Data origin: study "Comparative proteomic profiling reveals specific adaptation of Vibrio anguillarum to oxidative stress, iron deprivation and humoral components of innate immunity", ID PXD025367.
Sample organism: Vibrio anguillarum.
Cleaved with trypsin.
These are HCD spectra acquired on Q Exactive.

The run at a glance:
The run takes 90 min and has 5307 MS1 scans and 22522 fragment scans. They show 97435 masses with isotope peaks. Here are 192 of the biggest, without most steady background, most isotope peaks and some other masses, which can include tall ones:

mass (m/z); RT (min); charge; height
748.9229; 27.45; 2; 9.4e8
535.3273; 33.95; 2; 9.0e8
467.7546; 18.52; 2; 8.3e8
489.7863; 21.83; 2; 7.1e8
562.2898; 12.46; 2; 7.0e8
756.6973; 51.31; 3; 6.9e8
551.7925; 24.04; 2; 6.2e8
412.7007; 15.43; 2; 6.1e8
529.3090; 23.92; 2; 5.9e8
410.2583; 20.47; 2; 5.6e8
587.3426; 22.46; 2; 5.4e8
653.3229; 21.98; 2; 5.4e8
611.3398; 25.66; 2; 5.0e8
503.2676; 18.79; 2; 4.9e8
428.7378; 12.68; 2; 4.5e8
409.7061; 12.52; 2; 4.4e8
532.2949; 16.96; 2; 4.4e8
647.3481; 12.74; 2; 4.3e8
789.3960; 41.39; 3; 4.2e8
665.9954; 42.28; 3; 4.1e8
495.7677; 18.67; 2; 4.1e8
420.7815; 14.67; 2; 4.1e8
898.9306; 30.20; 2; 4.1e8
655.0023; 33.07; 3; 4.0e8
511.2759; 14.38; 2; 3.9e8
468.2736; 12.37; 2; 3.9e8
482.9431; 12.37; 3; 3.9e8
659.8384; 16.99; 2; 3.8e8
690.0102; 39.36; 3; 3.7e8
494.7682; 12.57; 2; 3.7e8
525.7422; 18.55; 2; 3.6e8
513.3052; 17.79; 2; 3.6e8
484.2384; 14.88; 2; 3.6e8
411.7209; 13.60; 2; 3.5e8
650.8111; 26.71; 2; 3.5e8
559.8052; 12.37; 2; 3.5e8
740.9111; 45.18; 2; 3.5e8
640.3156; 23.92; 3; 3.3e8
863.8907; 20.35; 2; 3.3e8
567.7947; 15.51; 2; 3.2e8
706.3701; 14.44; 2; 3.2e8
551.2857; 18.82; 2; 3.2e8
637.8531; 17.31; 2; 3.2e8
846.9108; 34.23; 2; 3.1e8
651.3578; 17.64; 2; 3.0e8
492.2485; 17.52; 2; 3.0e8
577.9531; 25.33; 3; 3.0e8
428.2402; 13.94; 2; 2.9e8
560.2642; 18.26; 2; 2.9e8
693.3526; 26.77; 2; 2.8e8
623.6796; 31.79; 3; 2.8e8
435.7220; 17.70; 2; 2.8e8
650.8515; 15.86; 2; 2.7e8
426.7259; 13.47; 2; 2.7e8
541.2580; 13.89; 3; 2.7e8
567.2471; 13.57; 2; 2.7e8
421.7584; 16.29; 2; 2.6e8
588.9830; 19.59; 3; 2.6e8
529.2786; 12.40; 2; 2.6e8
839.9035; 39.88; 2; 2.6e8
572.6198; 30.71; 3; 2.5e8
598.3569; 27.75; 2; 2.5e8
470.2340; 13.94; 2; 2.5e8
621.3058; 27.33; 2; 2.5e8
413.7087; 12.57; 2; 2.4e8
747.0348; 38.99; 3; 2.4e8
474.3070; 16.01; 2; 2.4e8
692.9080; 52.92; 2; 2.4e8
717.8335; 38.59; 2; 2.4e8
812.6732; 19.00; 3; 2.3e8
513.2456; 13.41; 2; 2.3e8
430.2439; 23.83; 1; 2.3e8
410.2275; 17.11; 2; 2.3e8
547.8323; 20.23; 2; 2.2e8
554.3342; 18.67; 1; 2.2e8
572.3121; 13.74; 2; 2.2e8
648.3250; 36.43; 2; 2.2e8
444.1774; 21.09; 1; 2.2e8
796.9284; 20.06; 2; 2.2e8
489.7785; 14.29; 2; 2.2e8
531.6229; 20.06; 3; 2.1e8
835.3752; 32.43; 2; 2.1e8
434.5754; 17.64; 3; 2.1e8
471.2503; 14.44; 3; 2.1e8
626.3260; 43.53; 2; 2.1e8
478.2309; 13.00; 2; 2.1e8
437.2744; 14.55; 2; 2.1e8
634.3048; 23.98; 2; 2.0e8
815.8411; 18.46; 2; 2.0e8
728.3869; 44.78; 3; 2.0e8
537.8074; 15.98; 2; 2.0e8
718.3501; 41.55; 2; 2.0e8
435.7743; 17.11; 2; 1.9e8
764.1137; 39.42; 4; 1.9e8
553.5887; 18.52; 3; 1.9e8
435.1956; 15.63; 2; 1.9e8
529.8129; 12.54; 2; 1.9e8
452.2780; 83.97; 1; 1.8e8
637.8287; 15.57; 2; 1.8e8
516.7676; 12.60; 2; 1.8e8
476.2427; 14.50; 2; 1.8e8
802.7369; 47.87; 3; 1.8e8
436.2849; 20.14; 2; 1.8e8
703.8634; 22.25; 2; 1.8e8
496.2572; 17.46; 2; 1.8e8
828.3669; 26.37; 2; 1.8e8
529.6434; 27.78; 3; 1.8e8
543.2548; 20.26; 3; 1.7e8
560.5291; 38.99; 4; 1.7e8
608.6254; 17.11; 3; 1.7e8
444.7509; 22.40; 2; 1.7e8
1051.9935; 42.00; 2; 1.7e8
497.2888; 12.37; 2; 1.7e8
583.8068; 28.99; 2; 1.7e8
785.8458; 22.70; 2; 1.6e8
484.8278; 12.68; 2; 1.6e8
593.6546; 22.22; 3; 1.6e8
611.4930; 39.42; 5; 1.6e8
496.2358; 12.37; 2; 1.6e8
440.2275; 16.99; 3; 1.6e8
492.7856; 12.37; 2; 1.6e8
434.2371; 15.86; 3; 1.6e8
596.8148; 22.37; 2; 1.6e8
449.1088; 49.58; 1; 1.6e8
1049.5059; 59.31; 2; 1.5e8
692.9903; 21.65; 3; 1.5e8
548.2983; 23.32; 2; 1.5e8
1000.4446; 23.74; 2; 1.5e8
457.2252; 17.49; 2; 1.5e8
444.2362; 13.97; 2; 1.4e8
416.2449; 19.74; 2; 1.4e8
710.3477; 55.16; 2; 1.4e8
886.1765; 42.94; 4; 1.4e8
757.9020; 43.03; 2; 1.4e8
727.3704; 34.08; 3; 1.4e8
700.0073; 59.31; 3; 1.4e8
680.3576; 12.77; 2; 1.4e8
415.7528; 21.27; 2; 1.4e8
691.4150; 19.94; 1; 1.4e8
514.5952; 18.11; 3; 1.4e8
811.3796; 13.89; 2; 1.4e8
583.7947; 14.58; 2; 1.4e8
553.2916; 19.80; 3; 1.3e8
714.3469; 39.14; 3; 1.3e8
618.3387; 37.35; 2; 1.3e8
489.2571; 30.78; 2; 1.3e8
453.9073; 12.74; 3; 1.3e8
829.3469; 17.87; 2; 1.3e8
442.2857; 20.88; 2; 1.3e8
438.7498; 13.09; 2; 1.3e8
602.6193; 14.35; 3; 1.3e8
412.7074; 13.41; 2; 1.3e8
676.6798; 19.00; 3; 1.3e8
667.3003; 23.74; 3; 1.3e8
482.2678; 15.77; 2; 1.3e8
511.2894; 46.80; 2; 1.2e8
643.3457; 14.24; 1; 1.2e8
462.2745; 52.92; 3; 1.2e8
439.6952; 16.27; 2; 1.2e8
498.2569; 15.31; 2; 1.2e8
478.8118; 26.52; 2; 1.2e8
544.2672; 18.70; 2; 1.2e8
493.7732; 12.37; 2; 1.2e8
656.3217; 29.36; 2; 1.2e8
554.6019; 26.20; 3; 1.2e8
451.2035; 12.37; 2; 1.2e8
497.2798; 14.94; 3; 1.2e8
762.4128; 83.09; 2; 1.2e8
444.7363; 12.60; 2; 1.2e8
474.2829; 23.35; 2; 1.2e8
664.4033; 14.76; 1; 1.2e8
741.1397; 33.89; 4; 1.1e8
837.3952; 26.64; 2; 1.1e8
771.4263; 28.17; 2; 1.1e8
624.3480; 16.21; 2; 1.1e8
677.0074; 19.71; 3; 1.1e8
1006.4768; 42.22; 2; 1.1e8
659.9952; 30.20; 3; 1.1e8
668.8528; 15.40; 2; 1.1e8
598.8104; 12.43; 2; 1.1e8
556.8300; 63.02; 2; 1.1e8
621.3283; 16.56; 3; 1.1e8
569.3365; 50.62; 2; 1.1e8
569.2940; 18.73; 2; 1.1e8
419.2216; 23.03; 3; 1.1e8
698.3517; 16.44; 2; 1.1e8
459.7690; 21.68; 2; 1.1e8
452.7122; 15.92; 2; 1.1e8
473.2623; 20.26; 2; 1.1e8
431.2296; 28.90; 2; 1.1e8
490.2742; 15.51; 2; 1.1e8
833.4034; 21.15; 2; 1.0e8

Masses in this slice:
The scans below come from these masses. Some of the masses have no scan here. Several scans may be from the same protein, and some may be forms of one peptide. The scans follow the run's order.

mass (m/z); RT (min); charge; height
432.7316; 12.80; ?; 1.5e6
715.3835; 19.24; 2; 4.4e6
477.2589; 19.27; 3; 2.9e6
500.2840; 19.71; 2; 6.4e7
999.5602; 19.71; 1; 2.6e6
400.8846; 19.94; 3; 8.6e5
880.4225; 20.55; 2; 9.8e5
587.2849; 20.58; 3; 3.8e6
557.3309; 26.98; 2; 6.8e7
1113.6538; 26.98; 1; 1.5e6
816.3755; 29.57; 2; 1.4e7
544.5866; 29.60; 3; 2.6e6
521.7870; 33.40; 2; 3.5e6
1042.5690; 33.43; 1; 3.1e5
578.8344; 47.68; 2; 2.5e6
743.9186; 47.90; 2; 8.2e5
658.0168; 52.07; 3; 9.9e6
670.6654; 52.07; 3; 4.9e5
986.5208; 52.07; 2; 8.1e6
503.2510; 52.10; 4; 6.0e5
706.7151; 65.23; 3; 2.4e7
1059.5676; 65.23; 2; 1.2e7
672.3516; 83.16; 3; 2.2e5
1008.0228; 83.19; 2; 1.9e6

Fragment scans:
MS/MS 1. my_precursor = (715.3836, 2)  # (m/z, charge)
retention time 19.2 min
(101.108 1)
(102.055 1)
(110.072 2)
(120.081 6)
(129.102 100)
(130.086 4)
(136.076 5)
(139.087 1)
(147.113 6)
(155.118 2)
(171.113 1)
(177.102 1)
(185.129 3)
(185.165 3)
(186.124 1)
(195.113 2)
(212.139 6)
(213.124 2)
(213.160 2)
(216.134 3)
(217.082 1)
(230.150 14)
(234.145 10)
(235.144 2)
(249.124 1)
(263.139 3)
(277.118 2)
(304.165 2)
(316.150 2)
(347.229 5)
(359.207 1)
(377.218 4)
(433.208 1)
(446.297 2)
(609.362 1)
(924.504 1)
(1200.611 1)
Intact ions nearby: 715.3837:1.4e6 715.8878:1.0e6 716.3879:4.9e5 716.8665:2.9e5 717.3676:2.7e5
Ion assignments: K immonium = 101.108, E immonium = 102.055, F immonium = 120.081, y1-H2O = 129.102, y1-NH3 = 130.086, Y immonium = 136.076, y1 = 147.113, b2-H2O = 212.139, b2-NH3 = 213.124, y2-H2O = 216.134, b2 = 230.150, y2 = 234.145, SEV internal = 316.150, y3 = 347.229, b3-H2O = 359.207, b3 = 377.218, y4 = 446.297, y5 = 609.362, y8 = 924.504, y10 = 1200.611
Proposed peptide: TKFESEVYVLSK - near certain, 99%
From: Elongation factor Tu (tuf, A0A191W0Y9)

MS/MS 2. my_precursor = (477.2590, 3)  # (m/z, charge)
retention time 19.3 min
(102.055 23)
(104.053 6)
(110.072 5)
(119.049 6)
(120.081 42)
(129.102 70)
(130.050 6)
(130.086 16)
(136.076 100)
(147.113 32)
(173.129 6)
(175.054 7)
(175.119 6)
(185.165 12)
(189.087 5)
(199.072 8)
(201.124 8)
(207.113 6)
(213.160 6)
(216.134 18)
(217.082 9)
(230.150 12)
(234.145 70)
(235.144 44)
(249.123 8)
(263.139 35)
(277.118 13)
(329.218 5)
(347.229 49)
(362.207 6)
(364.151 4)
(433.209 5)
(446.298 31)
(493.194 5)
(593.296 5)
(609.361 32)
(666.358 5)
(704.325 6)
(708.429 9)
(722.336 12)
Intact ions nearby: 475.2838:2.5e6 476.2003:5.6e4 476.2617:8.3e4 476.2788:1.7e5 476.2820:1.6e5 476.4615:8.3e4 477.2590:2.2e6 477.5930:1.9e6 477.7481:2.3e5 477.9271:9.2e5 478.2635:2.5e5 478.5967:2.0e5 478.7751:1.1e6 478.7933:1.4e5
The same neutral mass as scan 1, in a different charge state and at about the same time. Recurring here: scan 1's b2, y1, y2, y3, y4 and y5.
Ion assignments: E immonium = 102.055, F immonium = 120.081, y1-H2O = 129.102, y1-NH3 = 130.086, Y immonium = 136.076, y1 = 147.113, LS-CO internal = 173.129, VL-CO internal = 185.165, ES-CO internal = 189.087, ES-H2O internal = 199.072, LS internal = 201.124, VL internal = 213.160, y2-H2O = 216.134, ES internal = 217.082, b2 = 230.150, y2 = 234.145, VY-CO internal = 235.144, FE-CO internal = 249.123, VY internal = 263.139, FE internal = 277.118, y3-H2O = 329.218, y3 = 347.229, VYV internal = 362.207, FES internal = 364.151, y4 = 446.298, FESE internal = 493.194, b5 = 593.296, y5 = 609.361, b6-H2O = 704.325, y6 = 708.429, b6 = 722.336
Proposed peptide: TKFESEVYVLSK - near certain, 99%
From: Elongation factor Tu (tuf, A0A191W0Y9)

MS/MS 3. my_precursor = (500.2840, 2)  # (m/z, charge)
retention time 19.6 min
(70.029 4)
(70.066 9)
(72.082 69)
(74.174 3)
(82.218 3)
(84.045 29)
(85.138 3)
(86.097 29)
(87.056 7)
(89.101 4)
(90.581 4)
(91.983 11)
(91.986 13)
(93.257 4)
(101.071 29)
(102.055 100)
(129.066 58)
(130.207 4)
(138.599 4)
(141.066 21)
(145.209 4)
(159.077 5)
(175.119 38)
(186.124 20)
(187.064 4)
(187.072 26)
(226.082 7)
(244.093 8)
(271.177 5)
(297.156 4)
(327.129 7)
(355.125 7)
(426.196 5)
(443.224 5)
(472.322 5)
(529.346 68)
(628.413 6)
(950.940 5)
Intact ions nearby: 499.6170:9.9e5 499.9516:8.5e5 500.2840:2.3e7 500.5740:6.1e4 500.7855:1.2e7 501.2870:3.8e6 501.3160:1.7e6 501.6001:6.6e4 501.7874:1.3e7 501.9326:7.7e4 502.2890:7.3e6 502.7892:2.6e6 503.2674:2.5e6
Ion assignments: V immonium = 72.082, E-H2O immonium = 84.045, L/I immonium = 86.097, N immonium = 87.056, a2 = 101.071, E immonium = 102.055, b2 = 129.066, GE-CO internal = 159.077, y1 = 175.119, GE internal = 187.072, EN-H2O internal = 226.082, EN internal = 244.093, y2-NH3 = 271.177, b4-NH3 = 355.125, y4 = 472.322, y5 = 529.346, y6 = 628.413
Proposed peptide: AGENVGALLR - near certain, 99%
From: Elongation factor Tu (tuf, A0A191W0Y9)

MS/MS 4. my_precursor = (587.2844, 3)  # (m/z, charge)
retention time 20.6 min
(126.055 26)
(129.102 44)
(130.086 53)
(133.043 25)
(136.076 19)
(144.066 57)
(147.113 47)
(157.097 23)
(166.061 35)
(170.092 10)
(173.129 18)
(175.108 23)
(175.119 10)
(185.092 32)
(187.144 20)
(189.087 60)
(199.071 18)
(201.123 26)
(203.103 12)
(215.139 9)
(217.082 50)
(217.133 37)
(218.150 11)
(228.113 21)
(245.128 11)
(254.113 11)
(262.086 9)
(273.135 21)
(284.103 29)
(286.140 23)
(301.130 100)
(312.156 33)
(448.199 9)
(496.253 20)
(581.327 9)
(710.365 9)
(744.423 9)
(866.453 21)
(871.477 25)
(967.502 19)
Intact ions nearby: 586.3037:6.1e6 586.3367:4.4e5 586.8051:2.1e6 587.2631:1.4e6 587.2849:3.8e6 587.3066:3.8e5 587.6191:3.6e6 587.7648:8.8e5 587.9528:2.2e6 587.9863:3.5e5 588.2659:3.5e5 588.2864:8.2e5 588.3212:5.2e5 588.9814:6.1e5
Ion assignments: y1-H2O = 129.102, y1-NH3 = 130.086, C(cam) immonium = 133.043, y1 = 147.113, a2 = 189.087, b2-H2O = 199.071, b2 = 217.082, y3-NH3++ = 217.133, GVE internal = 286.140, b3-H2O = 312.156, y4 = 581.327, y5 = 710.365, y7 = 866.453, y8 = 967.502
Proposed peptide: DTITTTC[+57.0215]TGVEMFRK - very likely, 90%
From: Elongation factor Tu (tuf, A0A191W0Y9)

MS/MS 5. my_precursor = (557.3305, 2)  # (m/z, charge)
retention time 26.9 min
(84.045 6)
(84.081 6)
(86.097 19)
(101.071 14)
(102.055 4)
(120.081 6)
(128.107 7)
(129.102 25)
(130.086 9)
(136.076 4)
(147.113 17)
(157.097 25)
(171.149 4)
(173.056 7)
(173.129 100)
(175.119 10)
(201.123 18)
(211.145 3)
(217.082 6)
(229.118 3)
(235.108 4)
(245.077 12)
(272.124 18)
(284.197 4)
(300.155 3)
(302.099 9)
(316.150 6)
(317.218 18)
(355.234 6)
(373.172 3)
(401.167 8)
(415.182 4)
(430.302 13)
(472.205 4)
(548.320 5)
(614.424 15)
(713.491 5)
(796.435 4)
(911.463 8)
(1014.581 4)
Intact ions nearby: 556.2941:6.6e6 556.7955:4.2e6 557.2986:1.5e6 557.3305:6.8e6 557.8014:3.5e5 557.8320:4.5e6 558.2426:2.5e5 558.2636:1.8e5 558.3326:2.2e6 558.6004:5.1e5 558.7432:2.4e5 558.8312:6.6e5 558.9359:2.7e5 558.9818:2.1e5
Ion assignments: E-H2O immonium = 84.045, K-NH3 immonium = 84.081, L/I immonium = 86.097, E immonium = 102.055, a2 = 129.102, y1-NH3 = 130.086, y1 = 147.113, b2 = 157.097, GD internal = 173.056, EV-CO internal = 201.123, DE-CO internal = 217.082, EV internal = 229.118, DE internal = 245.077, b3 = 272.124, VAI internal = 284.197, EVA internal = 300.155, GDE internal = 302.099, y3 = 317.218, AIIG internal = 355.234, a4 = 373.172, b4 = 401.167, DEVA internal = 415.182, y4 = 430.302, precursor-H2O++ = 548.320, y6 = 614.424, y7 = 713.491, y10 = 1014.581
Proposed peptide: VGDEVAIIGIK - near certain, 99%
From: Elongation factor Tu (tuf, A0A191W0Y9)

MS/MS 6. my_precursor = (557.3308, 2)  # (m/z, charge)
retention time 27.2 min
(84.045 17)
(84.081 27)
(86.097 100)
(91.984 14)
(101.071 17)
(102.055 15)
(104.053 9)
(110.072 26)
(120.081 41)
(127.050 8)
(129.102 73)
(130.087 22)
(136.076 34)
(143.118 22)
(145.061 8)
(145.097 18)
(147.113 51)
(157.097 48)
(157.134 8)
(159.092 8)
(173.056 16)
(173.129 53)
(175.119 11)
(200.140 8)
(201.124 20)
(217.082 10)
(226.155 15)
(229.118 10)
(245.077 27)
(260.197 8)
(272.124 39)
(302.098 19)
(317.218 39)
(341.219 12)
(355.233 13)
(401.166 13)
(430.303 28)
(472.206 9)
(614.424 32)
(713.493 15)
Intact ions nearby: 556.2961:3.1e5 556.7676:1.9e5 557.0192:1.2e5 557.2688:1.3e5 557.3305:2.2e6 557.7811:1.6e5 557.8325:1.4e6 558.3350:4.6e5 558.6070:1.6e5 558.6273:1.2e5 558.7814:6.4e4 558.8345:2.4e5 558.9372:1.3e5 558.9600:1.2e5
Same precursor as scan 5 and at about the same time. The peaks in common include scan 5's b2, b3, b4, y1, y3, y4, y6 and y7.
Ion assignments: E-H2O immonium = 84.045, K-NH3 immonium = 84.081, L/I immonium = 86.097, E immonium = 102.055, a2 = 129.102, y1-NH3 = 130.087, GD-CO internal = 145.061, y1 = 147.113, b2 = 157.097, GD internal = 173.056, EV-CO internal = 201.124, DE-CO internal = 217.082, EV internal = 229.118, DE internal = 245.077, y2 = 260.197, b3 = 272.124, GDE internal = 302.098, y3 = 317.218, AIIG internal = 355.233, b4 = 401.166, y4 = 430.303, y6 = 614.424, y7 = 713.493
Proposed peptide: VGDEVAIIGIK - near certain, 99%
From: Elongation factor Tu (tuf, A0A191W0Y9)

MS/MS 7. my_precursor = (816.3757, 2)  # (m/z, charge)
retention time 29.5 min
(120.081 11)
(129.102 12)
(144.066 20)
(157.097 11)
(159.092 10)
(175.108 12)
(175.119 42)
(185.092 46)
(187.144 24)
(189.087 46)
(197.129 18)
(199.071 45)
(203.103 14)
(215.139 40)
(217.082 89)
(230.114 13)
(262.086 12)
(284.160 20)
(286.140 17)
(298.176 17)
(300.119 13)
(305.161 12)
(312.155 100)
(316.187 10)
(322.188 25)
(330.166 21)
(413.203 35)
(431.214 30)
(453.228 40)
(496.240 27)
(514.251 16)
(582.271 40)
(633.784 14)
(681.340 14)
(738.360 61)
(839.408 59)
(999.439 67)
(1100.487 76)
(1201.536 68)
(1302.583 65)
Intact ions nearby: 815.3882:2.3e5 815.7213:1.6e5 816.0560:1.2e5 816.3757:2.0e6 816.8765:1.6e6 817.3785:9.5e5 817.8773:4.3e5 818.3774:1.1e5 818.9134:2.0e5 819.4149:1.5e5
Against scan 4, this peptide measures about 128.09 Da lighter. The peaks in common include that scan's b2. Shifted by that mass: that scan's y4 to 453.228 (y3 here), y5 to 582.271 (y4 here), y7 to 738.360 (y6 here), y8 to 839.408 (y7 here).
Ion assignments: F immonium = 120.081, GV-CO internal = 129.102, GV internal = 157.097, TT-CO internal = 175.108, y1 = 175.119, TT-H2O internal = 185.092, TI-CO internal = 187.144, a2 = 189.087, TI-H2O internal = 197.129, b2-H2O = 199.071, TT internal = 203.103, TI internal = 215.139, b2 = 217.082, TC[+57.0215] internal = 262.086, GVE internal = 286.140, TIT-H2O internal = 298.176, y2-NH3 = 305.161, b3-H2O = 312.155, TIT internal = 316.187, y2 = 322.188, b3 = 330.166, b4-H2O = 413.203, b4 = 431.214, y3 = 453.228, b5-H2O = 514.251, y4 = 582.271, y5 = 681.340, y6 = 738.360, y7 = 839.408, y8 = 999.439, y9 = 1100.487, y10 = 1201.536, y11 = 1302.583
Proposed peptide: DTITTTC[+57.0215]TGVEMFR - near certain, 99%
From: Elongation factor Tu (tuf, A0A191W0Y9)

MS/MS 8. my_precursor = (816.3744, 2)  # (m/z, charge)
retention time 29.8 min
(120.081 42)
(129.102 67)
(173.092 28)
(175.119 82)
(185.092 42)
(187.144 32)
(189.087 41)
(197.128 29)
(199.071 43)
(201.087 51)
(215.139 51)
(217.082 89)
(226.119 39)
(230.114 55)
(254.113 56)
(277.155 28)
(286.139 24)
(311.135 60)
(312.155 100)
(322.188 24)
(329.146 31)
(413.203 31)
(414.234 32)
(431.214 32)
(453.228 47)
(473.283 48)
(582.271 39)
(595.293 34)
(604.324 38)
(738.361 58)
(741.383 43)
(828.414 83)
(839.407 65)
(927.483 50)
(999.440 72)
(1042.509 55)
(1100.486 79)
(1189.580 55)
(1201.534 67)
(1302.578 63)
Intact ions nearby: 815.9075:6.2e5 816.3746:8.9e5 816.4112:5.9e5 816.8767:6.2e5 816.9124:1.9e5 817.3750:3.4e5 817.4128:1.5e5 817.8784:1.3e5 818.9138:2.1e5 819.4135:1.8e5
Same precursor as scan 7 and at about the same time. Recurring here: that scan's y3, y4, y6, y7, y8, y9, y10 and y11.
Ion assignments: F immonium = 120.081, y1 = 175.119, TI-CO internal = 187.144, a2 = 189.087, TI-H2O internal = 197.128, b2-H2O = 199.071, TI internal = 215.139, b2 = 217.082, GVE internal = 286.139, b3-H2O = 312.155, y2 = 322.188, b4-H2O = 413.203, b4 = 431.214, y3 = 453.228, y4 = 582.271, y6 = 738.361, y7 = 839.407, y8 = 999.440, y9 = 1100.486, y10 = 1201.534, y11 = 1302.578
Proposed peptide: DTITTTC[+57.0215]TGVEMFR - near certain, 99%
From: Elongation factor Tu (tuf, A0A191W0Y9)
Likely co-fragmented peptide: EAAGLFDVSHMGQLR [z=2] - b2 = 201.087, b4 = 329.146, y4 = 473.283, y5 = 604.324, y6 = 741.383, y7 = 828.414, y8 = 927.483, y9 = 1042.509, y10 = 1189.580

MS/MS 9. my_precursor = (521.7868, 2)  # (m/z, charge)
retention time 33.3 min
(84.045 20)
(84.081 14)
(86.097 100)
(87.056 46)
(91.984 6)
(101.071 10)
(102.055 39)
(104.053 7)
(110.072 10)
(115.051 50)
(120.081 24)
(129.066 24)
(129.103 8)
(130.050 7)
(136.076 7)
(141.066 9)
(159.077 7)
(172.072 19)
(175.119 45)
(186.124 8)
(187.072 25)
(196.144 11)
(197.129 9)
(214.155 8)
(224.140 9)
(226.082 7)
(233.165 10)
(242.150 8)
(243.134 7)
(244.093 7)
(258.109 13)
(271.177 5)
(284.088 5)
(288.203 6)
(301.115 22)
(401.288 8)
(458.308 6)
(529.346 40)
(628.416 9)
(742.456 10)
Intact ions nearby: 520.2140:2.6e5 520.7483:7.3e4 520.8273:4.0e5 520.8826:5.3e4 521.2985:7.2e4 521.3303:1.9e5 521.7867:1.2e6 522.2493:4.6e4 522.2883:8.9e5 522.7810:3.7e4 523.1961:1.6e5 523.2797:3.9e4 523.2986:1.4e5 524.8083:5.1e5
Relative to scan 3, the neutral mass is about 43.01 Da heavier. The peaks in common include that scan's y1, y5 and y6. Moved by the same mass: scan 3's b2 to 172.072.
Ion assignments: E-H2O immonium = 84.045, L/I immonium = 86.097, a1 = 87.056, GA-CO internal = 101.071, E immonium = 102.055, b1 = 115.051, GA internal = 129.066, GE-CO internal = 159.077, b2 = 172.072, y1 = 175.119, GE internal = 187.072, EN-H2O internal = 226.082, GAL internal = 242.150, EN internal = 244.093, y2-NH3 = 271.177, y2 = 288.203, b3 = 301.115, y3 = 401.288, y5 = 529.346, y6 = 628.416, y7 = 742.456
Proposed peptide: [+43.0058]-AGENVGALLR - very likely, 85%; else something unlisted - long shot, 15%
From: Elongation factor Tu (tuf, A0A191W0Y9)

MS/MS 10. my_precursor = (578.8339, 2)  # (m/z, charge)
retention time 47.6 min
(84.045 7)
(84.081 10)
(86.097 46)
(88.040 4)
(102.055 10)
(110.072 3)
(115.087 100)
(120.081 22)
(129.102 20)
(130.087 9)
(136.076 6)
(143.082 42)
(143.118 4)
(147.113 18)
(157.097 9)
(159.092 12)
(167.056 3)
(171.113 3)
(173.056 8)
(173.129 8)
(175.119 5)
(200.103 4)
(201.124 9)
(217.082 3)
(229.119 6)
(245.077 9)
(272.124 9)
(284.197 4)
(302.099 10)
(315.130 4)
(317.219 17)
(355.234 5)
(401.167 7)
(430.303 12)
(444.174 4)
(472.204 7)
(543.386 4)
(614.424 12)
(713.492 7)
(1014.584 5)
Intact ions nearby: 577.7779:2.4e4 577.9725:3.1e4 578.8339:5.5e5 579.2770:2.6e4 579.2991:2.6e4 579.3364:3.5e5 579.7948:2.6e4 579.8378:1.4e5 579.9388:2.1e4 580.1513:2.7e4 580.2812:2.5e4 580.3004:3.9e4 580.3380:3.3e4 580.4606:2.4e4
Relative to scan 6, this peptide measures about 43.01 Da heavier. The peaks in common include that scan's y1, y3, y4, y6 and y7. Moved by the same mass: scan 6's b2 to 200.103, b3 to 315.130, b4 to 444.174.
Ion assignments: E-H2O immonium = 84.045, K-NH3 immonium = 84.081, L/I immonium = 86.097, D immonium = 88.040, E immonium = 102.055, a1 = 115.087, y1-H2O = 129.102, y1-NH3 = 130.087, b1 = 143.082, VA-CO internal = 143.118, y1 = 147.113, VA internal = 171.113, GD internal = 173.056, b2 = 200.103, EV-CO internal = 201.124, DE-CO internal = 217.082, EV internal = 229.119, DE internal = 245.077, VAI internal = 284.197, GDE internal = 302.099, b3 = 315.130, y3 = 317.219, AIIG internal = 355.234, GDEV internal = 401.167, y4 = 430.303, b4 = 444.174, y5 = 543.386, y6 = 614.424, y7 = 713.492, y10 = 1014.584
Proposed peptide: [+43.0058]-VGDEVAIIGIK - very likely, 85%; else something unlisted - long shot, 15%
From: Elongation factor Tu (tuf, A0A191W0Y9)

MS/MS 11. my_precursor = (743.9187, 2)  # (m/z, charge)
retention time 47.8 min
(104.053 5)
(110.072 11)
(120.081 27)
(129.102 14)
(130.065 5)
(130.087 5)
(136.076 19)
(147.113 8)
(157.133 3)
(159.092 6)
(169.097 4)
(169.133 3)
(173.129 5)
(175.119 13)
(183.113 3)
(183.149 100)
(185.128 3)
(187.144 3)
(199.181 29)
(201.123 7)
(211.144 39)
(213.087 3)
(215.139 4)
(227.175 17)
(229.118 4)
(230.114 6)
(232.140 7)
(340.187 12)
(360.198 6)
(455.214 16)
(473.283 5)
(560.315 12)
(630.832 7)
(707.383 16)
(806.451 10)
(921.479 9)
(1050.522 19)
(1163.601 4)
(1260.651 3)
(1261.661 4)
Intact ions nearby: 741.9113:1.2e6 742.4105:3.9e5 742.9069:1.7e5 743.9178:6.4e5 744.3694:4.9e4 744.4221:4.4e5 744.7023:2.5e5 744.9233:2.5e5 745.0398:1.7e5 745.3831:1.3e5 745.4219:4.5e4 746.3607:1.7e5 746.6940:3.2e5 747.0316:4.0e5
Ion assignments: F immonium = 120.081, y1 = 175.119, a2 = 199.181, b2 = 227.175, y2 = 232.140, PIE internal = 340.187, y3 = 360.198, PIED internal = 455.214, y4 = 473.283, y5 = 560.315, y11++ = 630.832, y6 = 707.383, y7 = 806.451, y8 = 921.479, y9 = 1050.522, y10 = 1163.601, y11 = 1260.651, y11 M+1 = 1261.661
Proposed peptide: LLPIEDVFSIQGR - near certain, 99%
From: Elongation factor Tu (tuf, A0A191W0Y9)

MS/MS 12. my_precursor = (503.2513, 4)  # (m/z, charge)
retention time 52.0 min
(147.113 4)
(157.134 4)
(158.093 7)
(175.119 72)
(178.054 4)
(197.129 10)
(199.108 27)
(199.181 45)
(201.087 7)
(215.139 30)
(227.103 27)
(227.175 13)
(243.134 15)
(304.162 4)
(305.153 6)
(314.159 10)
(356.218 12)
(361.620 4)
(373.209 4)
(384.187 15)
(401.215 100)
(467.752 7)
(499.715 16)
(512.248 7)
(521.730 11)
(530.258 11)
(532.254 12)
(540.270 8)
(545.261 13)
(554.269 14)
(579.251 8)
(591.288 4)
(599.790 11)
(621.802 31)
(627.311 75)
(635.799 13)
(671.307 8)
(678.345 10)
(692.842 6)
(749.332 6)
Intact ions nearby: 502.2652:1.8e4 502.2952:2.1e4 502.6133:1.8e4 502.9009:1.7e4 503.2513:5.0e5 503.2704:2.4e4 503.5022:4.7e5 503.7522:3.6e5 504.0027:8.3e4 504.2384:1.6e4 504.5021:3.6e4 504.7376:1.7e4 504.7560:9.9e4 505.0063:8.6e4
Ion assignments: y1-NH3 = 158.093, y1 = 175.119, PE-CO internal = 199.108, a2 = 199.181, AE internal = 201.087, IE-CO internal = 215.139, PE internal = 227.103, b2 = 227.175, IE internal = 243.134, y2 = 304.162, y5-H2O++ = 305.153, y5++ = 314.159, b3 = 356.218, y3-NH3 = 384.187, y3 = 401.215, y4-H2O = 512.248, y4 = 530.258, y5 = 627.311, y11++ = 671.307
Proposed peptide: IIELAEALDTYIPEPER + a calcium ion in place of two protons (+37.947 Da) (site open) - very likely, 90%
From: Elongation factor Tu (tuf, A0A191W0Y9)

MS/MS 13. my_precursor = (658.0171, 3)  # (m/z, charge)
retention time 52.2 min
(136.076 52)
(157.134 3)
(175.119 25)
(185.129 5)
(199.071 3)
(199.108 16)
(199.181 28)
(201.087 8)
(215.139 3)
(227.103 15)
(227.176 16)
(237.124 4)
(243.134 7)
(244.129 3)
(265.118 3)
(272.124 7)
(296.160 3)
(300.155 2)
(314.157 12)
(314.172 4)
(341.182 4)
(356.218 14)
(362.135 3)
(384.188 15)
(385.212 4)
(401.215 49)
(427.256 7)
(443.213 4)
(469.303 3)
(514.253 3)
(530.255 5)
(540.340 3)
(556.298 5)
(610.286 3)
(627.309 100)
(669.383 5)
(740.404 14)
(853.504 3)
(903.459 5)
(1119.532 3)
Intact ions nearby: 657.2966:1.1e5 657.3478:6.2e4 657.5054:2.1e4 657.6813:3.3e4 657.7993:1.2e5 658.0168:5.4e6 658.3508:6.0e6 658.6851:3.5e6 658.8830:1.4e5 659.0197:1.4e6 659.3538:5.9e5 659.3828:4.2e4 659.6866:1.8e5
Against scan 12, the neutral mass is about 37.95 Da lighter. The peaks in common include scan 12's b2, b3, y1, y3, y4, y5 and y5++.
Ion assignments: Y immonium = 136.076, LA-CO internal = 157.134, y1 = 175.119, LA internal = 185.129, PE-CO internal = 199.108, a2 = 199.181, AE internal = 201.087, IE-CO internal = 215.139, PE internal = 227.103, b2 = 227.176, TY-CO internal = 237.124, IE internal = 243.134, TY internal = 265.118, AEA internal = 272.124, ELA-H2O internal = 296.160, ALD internal = 300.155, y5++ = 314.157, ELA internal = 314.172, b3 = 356.218, y3-NH3 = 384.188, y3 = 401.215, IELA internal = 427.256, ELAE internal = 443.213, b4 = 469.303, y4 = 530.255, b5 = 540.340, y5-NH3 = 610.286, y5 = 627.309, b6 = 669.383, b8 = 853.504, y7 = 903.459, y9 = 1119.532
Proposed peptide: IIELAEALDTYIPEPER - near certain, 99%
From: Elongation factor Tu (tuf, A0A191W0Y9)

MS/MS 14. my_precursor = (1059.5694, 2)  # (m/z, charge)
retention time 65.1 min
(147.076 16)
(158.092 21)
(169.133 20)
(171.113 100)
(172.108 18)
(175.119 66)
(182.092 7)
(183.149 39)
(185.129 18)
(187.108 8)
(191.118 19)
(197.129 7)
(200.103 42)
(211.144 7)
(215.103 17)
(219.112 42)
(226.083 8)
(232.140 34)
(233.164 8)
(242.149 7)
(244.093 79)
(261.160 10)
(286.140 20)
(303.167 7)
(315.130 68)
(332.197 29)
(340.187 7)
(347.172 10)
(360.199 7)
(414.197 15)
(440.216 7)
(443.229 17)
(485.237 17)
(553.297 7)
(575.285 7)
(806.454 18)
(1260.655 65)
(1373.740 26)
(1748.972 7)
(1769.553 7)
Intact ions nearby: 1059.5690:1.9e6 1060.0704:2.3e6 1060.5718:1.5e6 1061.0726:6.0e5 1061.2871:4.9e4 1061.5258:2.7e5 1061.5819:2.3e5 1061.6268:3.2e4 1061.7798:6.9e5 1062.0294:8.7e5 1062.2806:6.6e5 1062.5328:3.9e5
Relative to scan 11, this peptide measures about 631.30 Da heavier. Shared peaks include scan 11's y1, y2, y3, y7 and y11.
Ion assignments: y1-NH3 = 158.092, b2 = 171.113, QA-CO internal = 172.108, y1 = 175.119, LP-CO internal = 183.149, VD-CO internal = 187.108, AF-CO internal = 191.118, QA internal = 200.103, LP internal = 211.144, VD internal = 215.103, AF internal = 219.112, y2 = 232.140, FL-CO internal = 233.164, IQ internal = 242.149, DQ internal = 244.093, FL internal = 261.160, b3 = 286.140, DQA internal = 315.130, AFL internal = 332.197, PIE internal = 340.187, QAF internal = 347.172, y3 = 360.199, b4 = 414.197, b5 = 485.237, y7 = 806.454, y11 = 1260.655, y12 = 1373.740
Proposed peptide: AVDQAFLLPIEDVFSIQGR - near certain, 99%
From: Elongation factor Tu (tuf, A0A191W0Y9)

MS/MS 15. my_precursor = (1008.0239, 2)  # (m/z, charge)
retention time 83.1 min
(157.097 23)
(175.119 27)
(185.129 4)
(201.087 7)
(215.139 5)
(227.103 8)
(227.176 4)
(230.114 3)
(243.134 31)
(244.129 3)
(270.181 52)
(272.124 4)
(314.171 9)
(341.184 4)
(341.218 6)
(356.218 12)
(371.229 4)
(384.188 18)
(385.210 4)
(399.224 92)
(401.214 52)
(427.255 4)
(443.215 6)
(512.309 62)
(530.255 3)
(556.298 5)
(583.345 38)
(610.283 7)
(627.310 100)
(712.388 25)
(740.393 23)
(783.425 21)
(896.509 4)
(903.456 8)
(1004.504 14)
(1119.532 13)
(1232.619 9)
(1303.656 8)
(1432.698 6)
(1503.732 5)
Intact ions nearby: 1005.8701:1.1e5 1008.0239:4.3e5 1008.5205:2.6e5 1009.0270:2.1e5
Against scan 13, the neutral mass is about 43.00 Da heavier. Shared peaks include scan 13's y1, y3, y4, y5, y7 and y9. Moved by the same mass: scan 13's b2 to 270.181, b3 to 399.224, b4 to 512.309, b5 to 583.345, b6 to 712.388.
Ion assignments: b1 = 157.097, y1 = 175.119, LA internal = 185.129, AE internal = 201.087, IE-CO internal = 215.139, PE internal = 227.103, IE internal = 243.134, b2 = 270.181, AEA internal = 272.124, ELA internal = 314.171, IEL internal = 356.218, a3 = 371.229, y3-NH3 = 384.188, LAEA internal = 385.210, b3 = 399.224, y3 = 401.214, IELA internal = 427.255, ELAE internal = 443.215, b4 = 512.309, y4 = 530.255, b5 = 583.345, y5-NH3 = 610.283, y5 = 627.310, b6 = 712.388, y6 = 740.393, b7 = 783.425, b8 = 896.509, y7 = 903.456, y8 = 1004.504, y9 = 1119.532, y10 = 1232.619, y11 = 1303.656, y12 = 1432.698, y13 = 1503.732
Proposed peptide: [+43.0058]-IIELAEALDTYIPEPER - very likely, 90%
From: Elongation factor Tu (tuf, A0A191W0Y9)

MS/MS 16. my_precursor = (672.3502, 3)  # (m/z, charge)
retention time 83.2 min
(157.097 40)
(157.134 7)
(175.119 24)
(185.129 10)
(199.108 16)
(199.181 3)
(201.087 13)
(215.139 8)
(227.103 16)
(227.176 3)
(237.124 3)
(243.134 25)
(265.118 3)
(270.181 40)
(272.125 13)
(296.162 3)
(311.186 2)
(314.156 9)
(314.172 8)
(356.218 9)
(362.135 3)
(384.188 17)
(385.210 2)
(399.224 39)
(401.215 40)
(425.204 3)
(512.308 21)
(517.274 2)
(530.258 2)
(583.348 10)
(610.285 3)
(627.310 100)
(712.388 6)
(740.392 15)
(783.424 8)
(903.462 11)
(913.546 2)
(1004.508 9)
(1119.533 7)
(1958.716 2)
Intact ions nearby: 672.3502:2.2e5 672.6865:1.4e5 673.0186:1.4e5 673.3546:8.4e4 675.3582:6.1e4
Same neutral mass as scan 15, in a different charge state and at about the same time. Shared peaks include that scan's y1, y3, y4, y5, y6, y7, y8 and y9.
Ion assignments: b1 = 157.097, LA-CO internal = 157.134, y1 = 175.119, LA internal = 185.129, PE-CO internal = 199.108, AE internal = 201.087, IE-CO internal = 215.139, PE internal = 227.103, TY-CO internal = 237.124, IE internal = 243.134, TY internal = 265.118, b2 = 270.181, AEA internal = 272.125, ELA-H2O internal = 296.162, y5++ = 314.156, ELA internal = 314.172, IEL internal = 356.218, y3-NH3 = 384.188, LAEA internal = 385.210, b3 = 399.224, y3 = 401.215, b4 = 512.308, y4 = 530.258, b5 = 583.348, y5-NH3 = 610.285, y5 = 627.310, b6 = 712.388, y6 = 740.392, b7 = 783.424, y7 = 903.462, y8 = 1004.508, y9 = 1119.533
Proposed peptide: [+43.0058]-IIELAEALDTYIPEPER - very likely, 90%
From: Elongation factor Tu (tuf, A0A191W0Y9)

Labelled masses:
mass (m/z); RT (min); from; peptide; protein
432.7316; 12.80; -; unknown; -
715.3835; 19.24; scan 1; TKFESEVYVLSK; tuf
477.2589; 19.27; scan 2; TKFESEVYVLSK; tuf
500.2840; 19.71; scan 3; AGENVGALLR; tuf
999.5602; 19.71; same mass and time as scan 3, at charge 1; AGENVGALLR; tuf
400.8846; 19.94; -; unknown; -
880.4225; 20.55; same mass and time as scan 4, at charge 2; DTITTTC[+57.0215]TGVEMFRK; tuf
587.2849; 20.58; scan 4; DTITTTC[+57.0215]TGVEMFRK; tuf
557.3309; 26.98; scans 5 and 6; VGDEVAIIGIK; tuf
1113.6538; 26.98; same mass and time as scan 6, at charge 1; VGDEVAIIGIK; tuf
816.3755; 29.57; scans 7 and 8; DTITTTC[+57.0215]TGVEMFR; tuf
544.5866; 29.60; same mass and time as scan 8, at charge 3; DTITTTC[+57.0215]TGVEMFR; tuf
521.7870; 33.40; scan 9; [+43.0058]-AGENVGALLR; tuf
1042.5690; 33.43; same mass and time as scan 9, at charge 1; [+43.0058]-AGENVGALLR; tuf
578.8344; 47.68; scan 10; [+43.0058]-VGDEVAIIGIK; tuf
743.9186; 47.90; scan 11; LLPIEDVFSIQGR; tuf
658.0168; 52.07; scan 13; IIELAEALDTYIPEPER; tuf
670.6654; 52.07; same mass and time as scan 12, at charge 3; IIELAEALDTYIPEPER with a calcium ion in place of two protons (+37.947 Da) (unlocalised); tuf
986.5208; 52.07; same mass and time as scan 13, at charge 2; IIELAEALDTYIPEPER; tuf
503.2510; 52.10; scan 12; IIELAEALDTYIPEPER with a calcium ion in place of two protons (+37.947 Da); the site is not settled; tuf
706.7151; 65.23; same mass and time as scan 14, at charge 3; AVDQAFLLPIEDVFSIQGR; tuf
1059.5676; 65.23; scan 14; AVDQAFLLPIEDVFSIQGR; tuf
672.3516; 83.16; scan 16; [+43.0058]-IIELAEALDTYIPEPER; tuf
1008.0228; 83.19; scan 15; [+43.0058]-IIELAEALDTYIPEPER; tuf

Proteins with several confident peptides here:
- Scans 1, 2, 3, 4, 5, 6, 7, 8, 9, 10, 11, 12, 13, 14, 15 and 16: 8 peptides of Elongation factor Tu (tuf, A0A191W0Y9). These scans cover residues 189-224, 239-264, 271-280 and 303-314 of its 394 residues.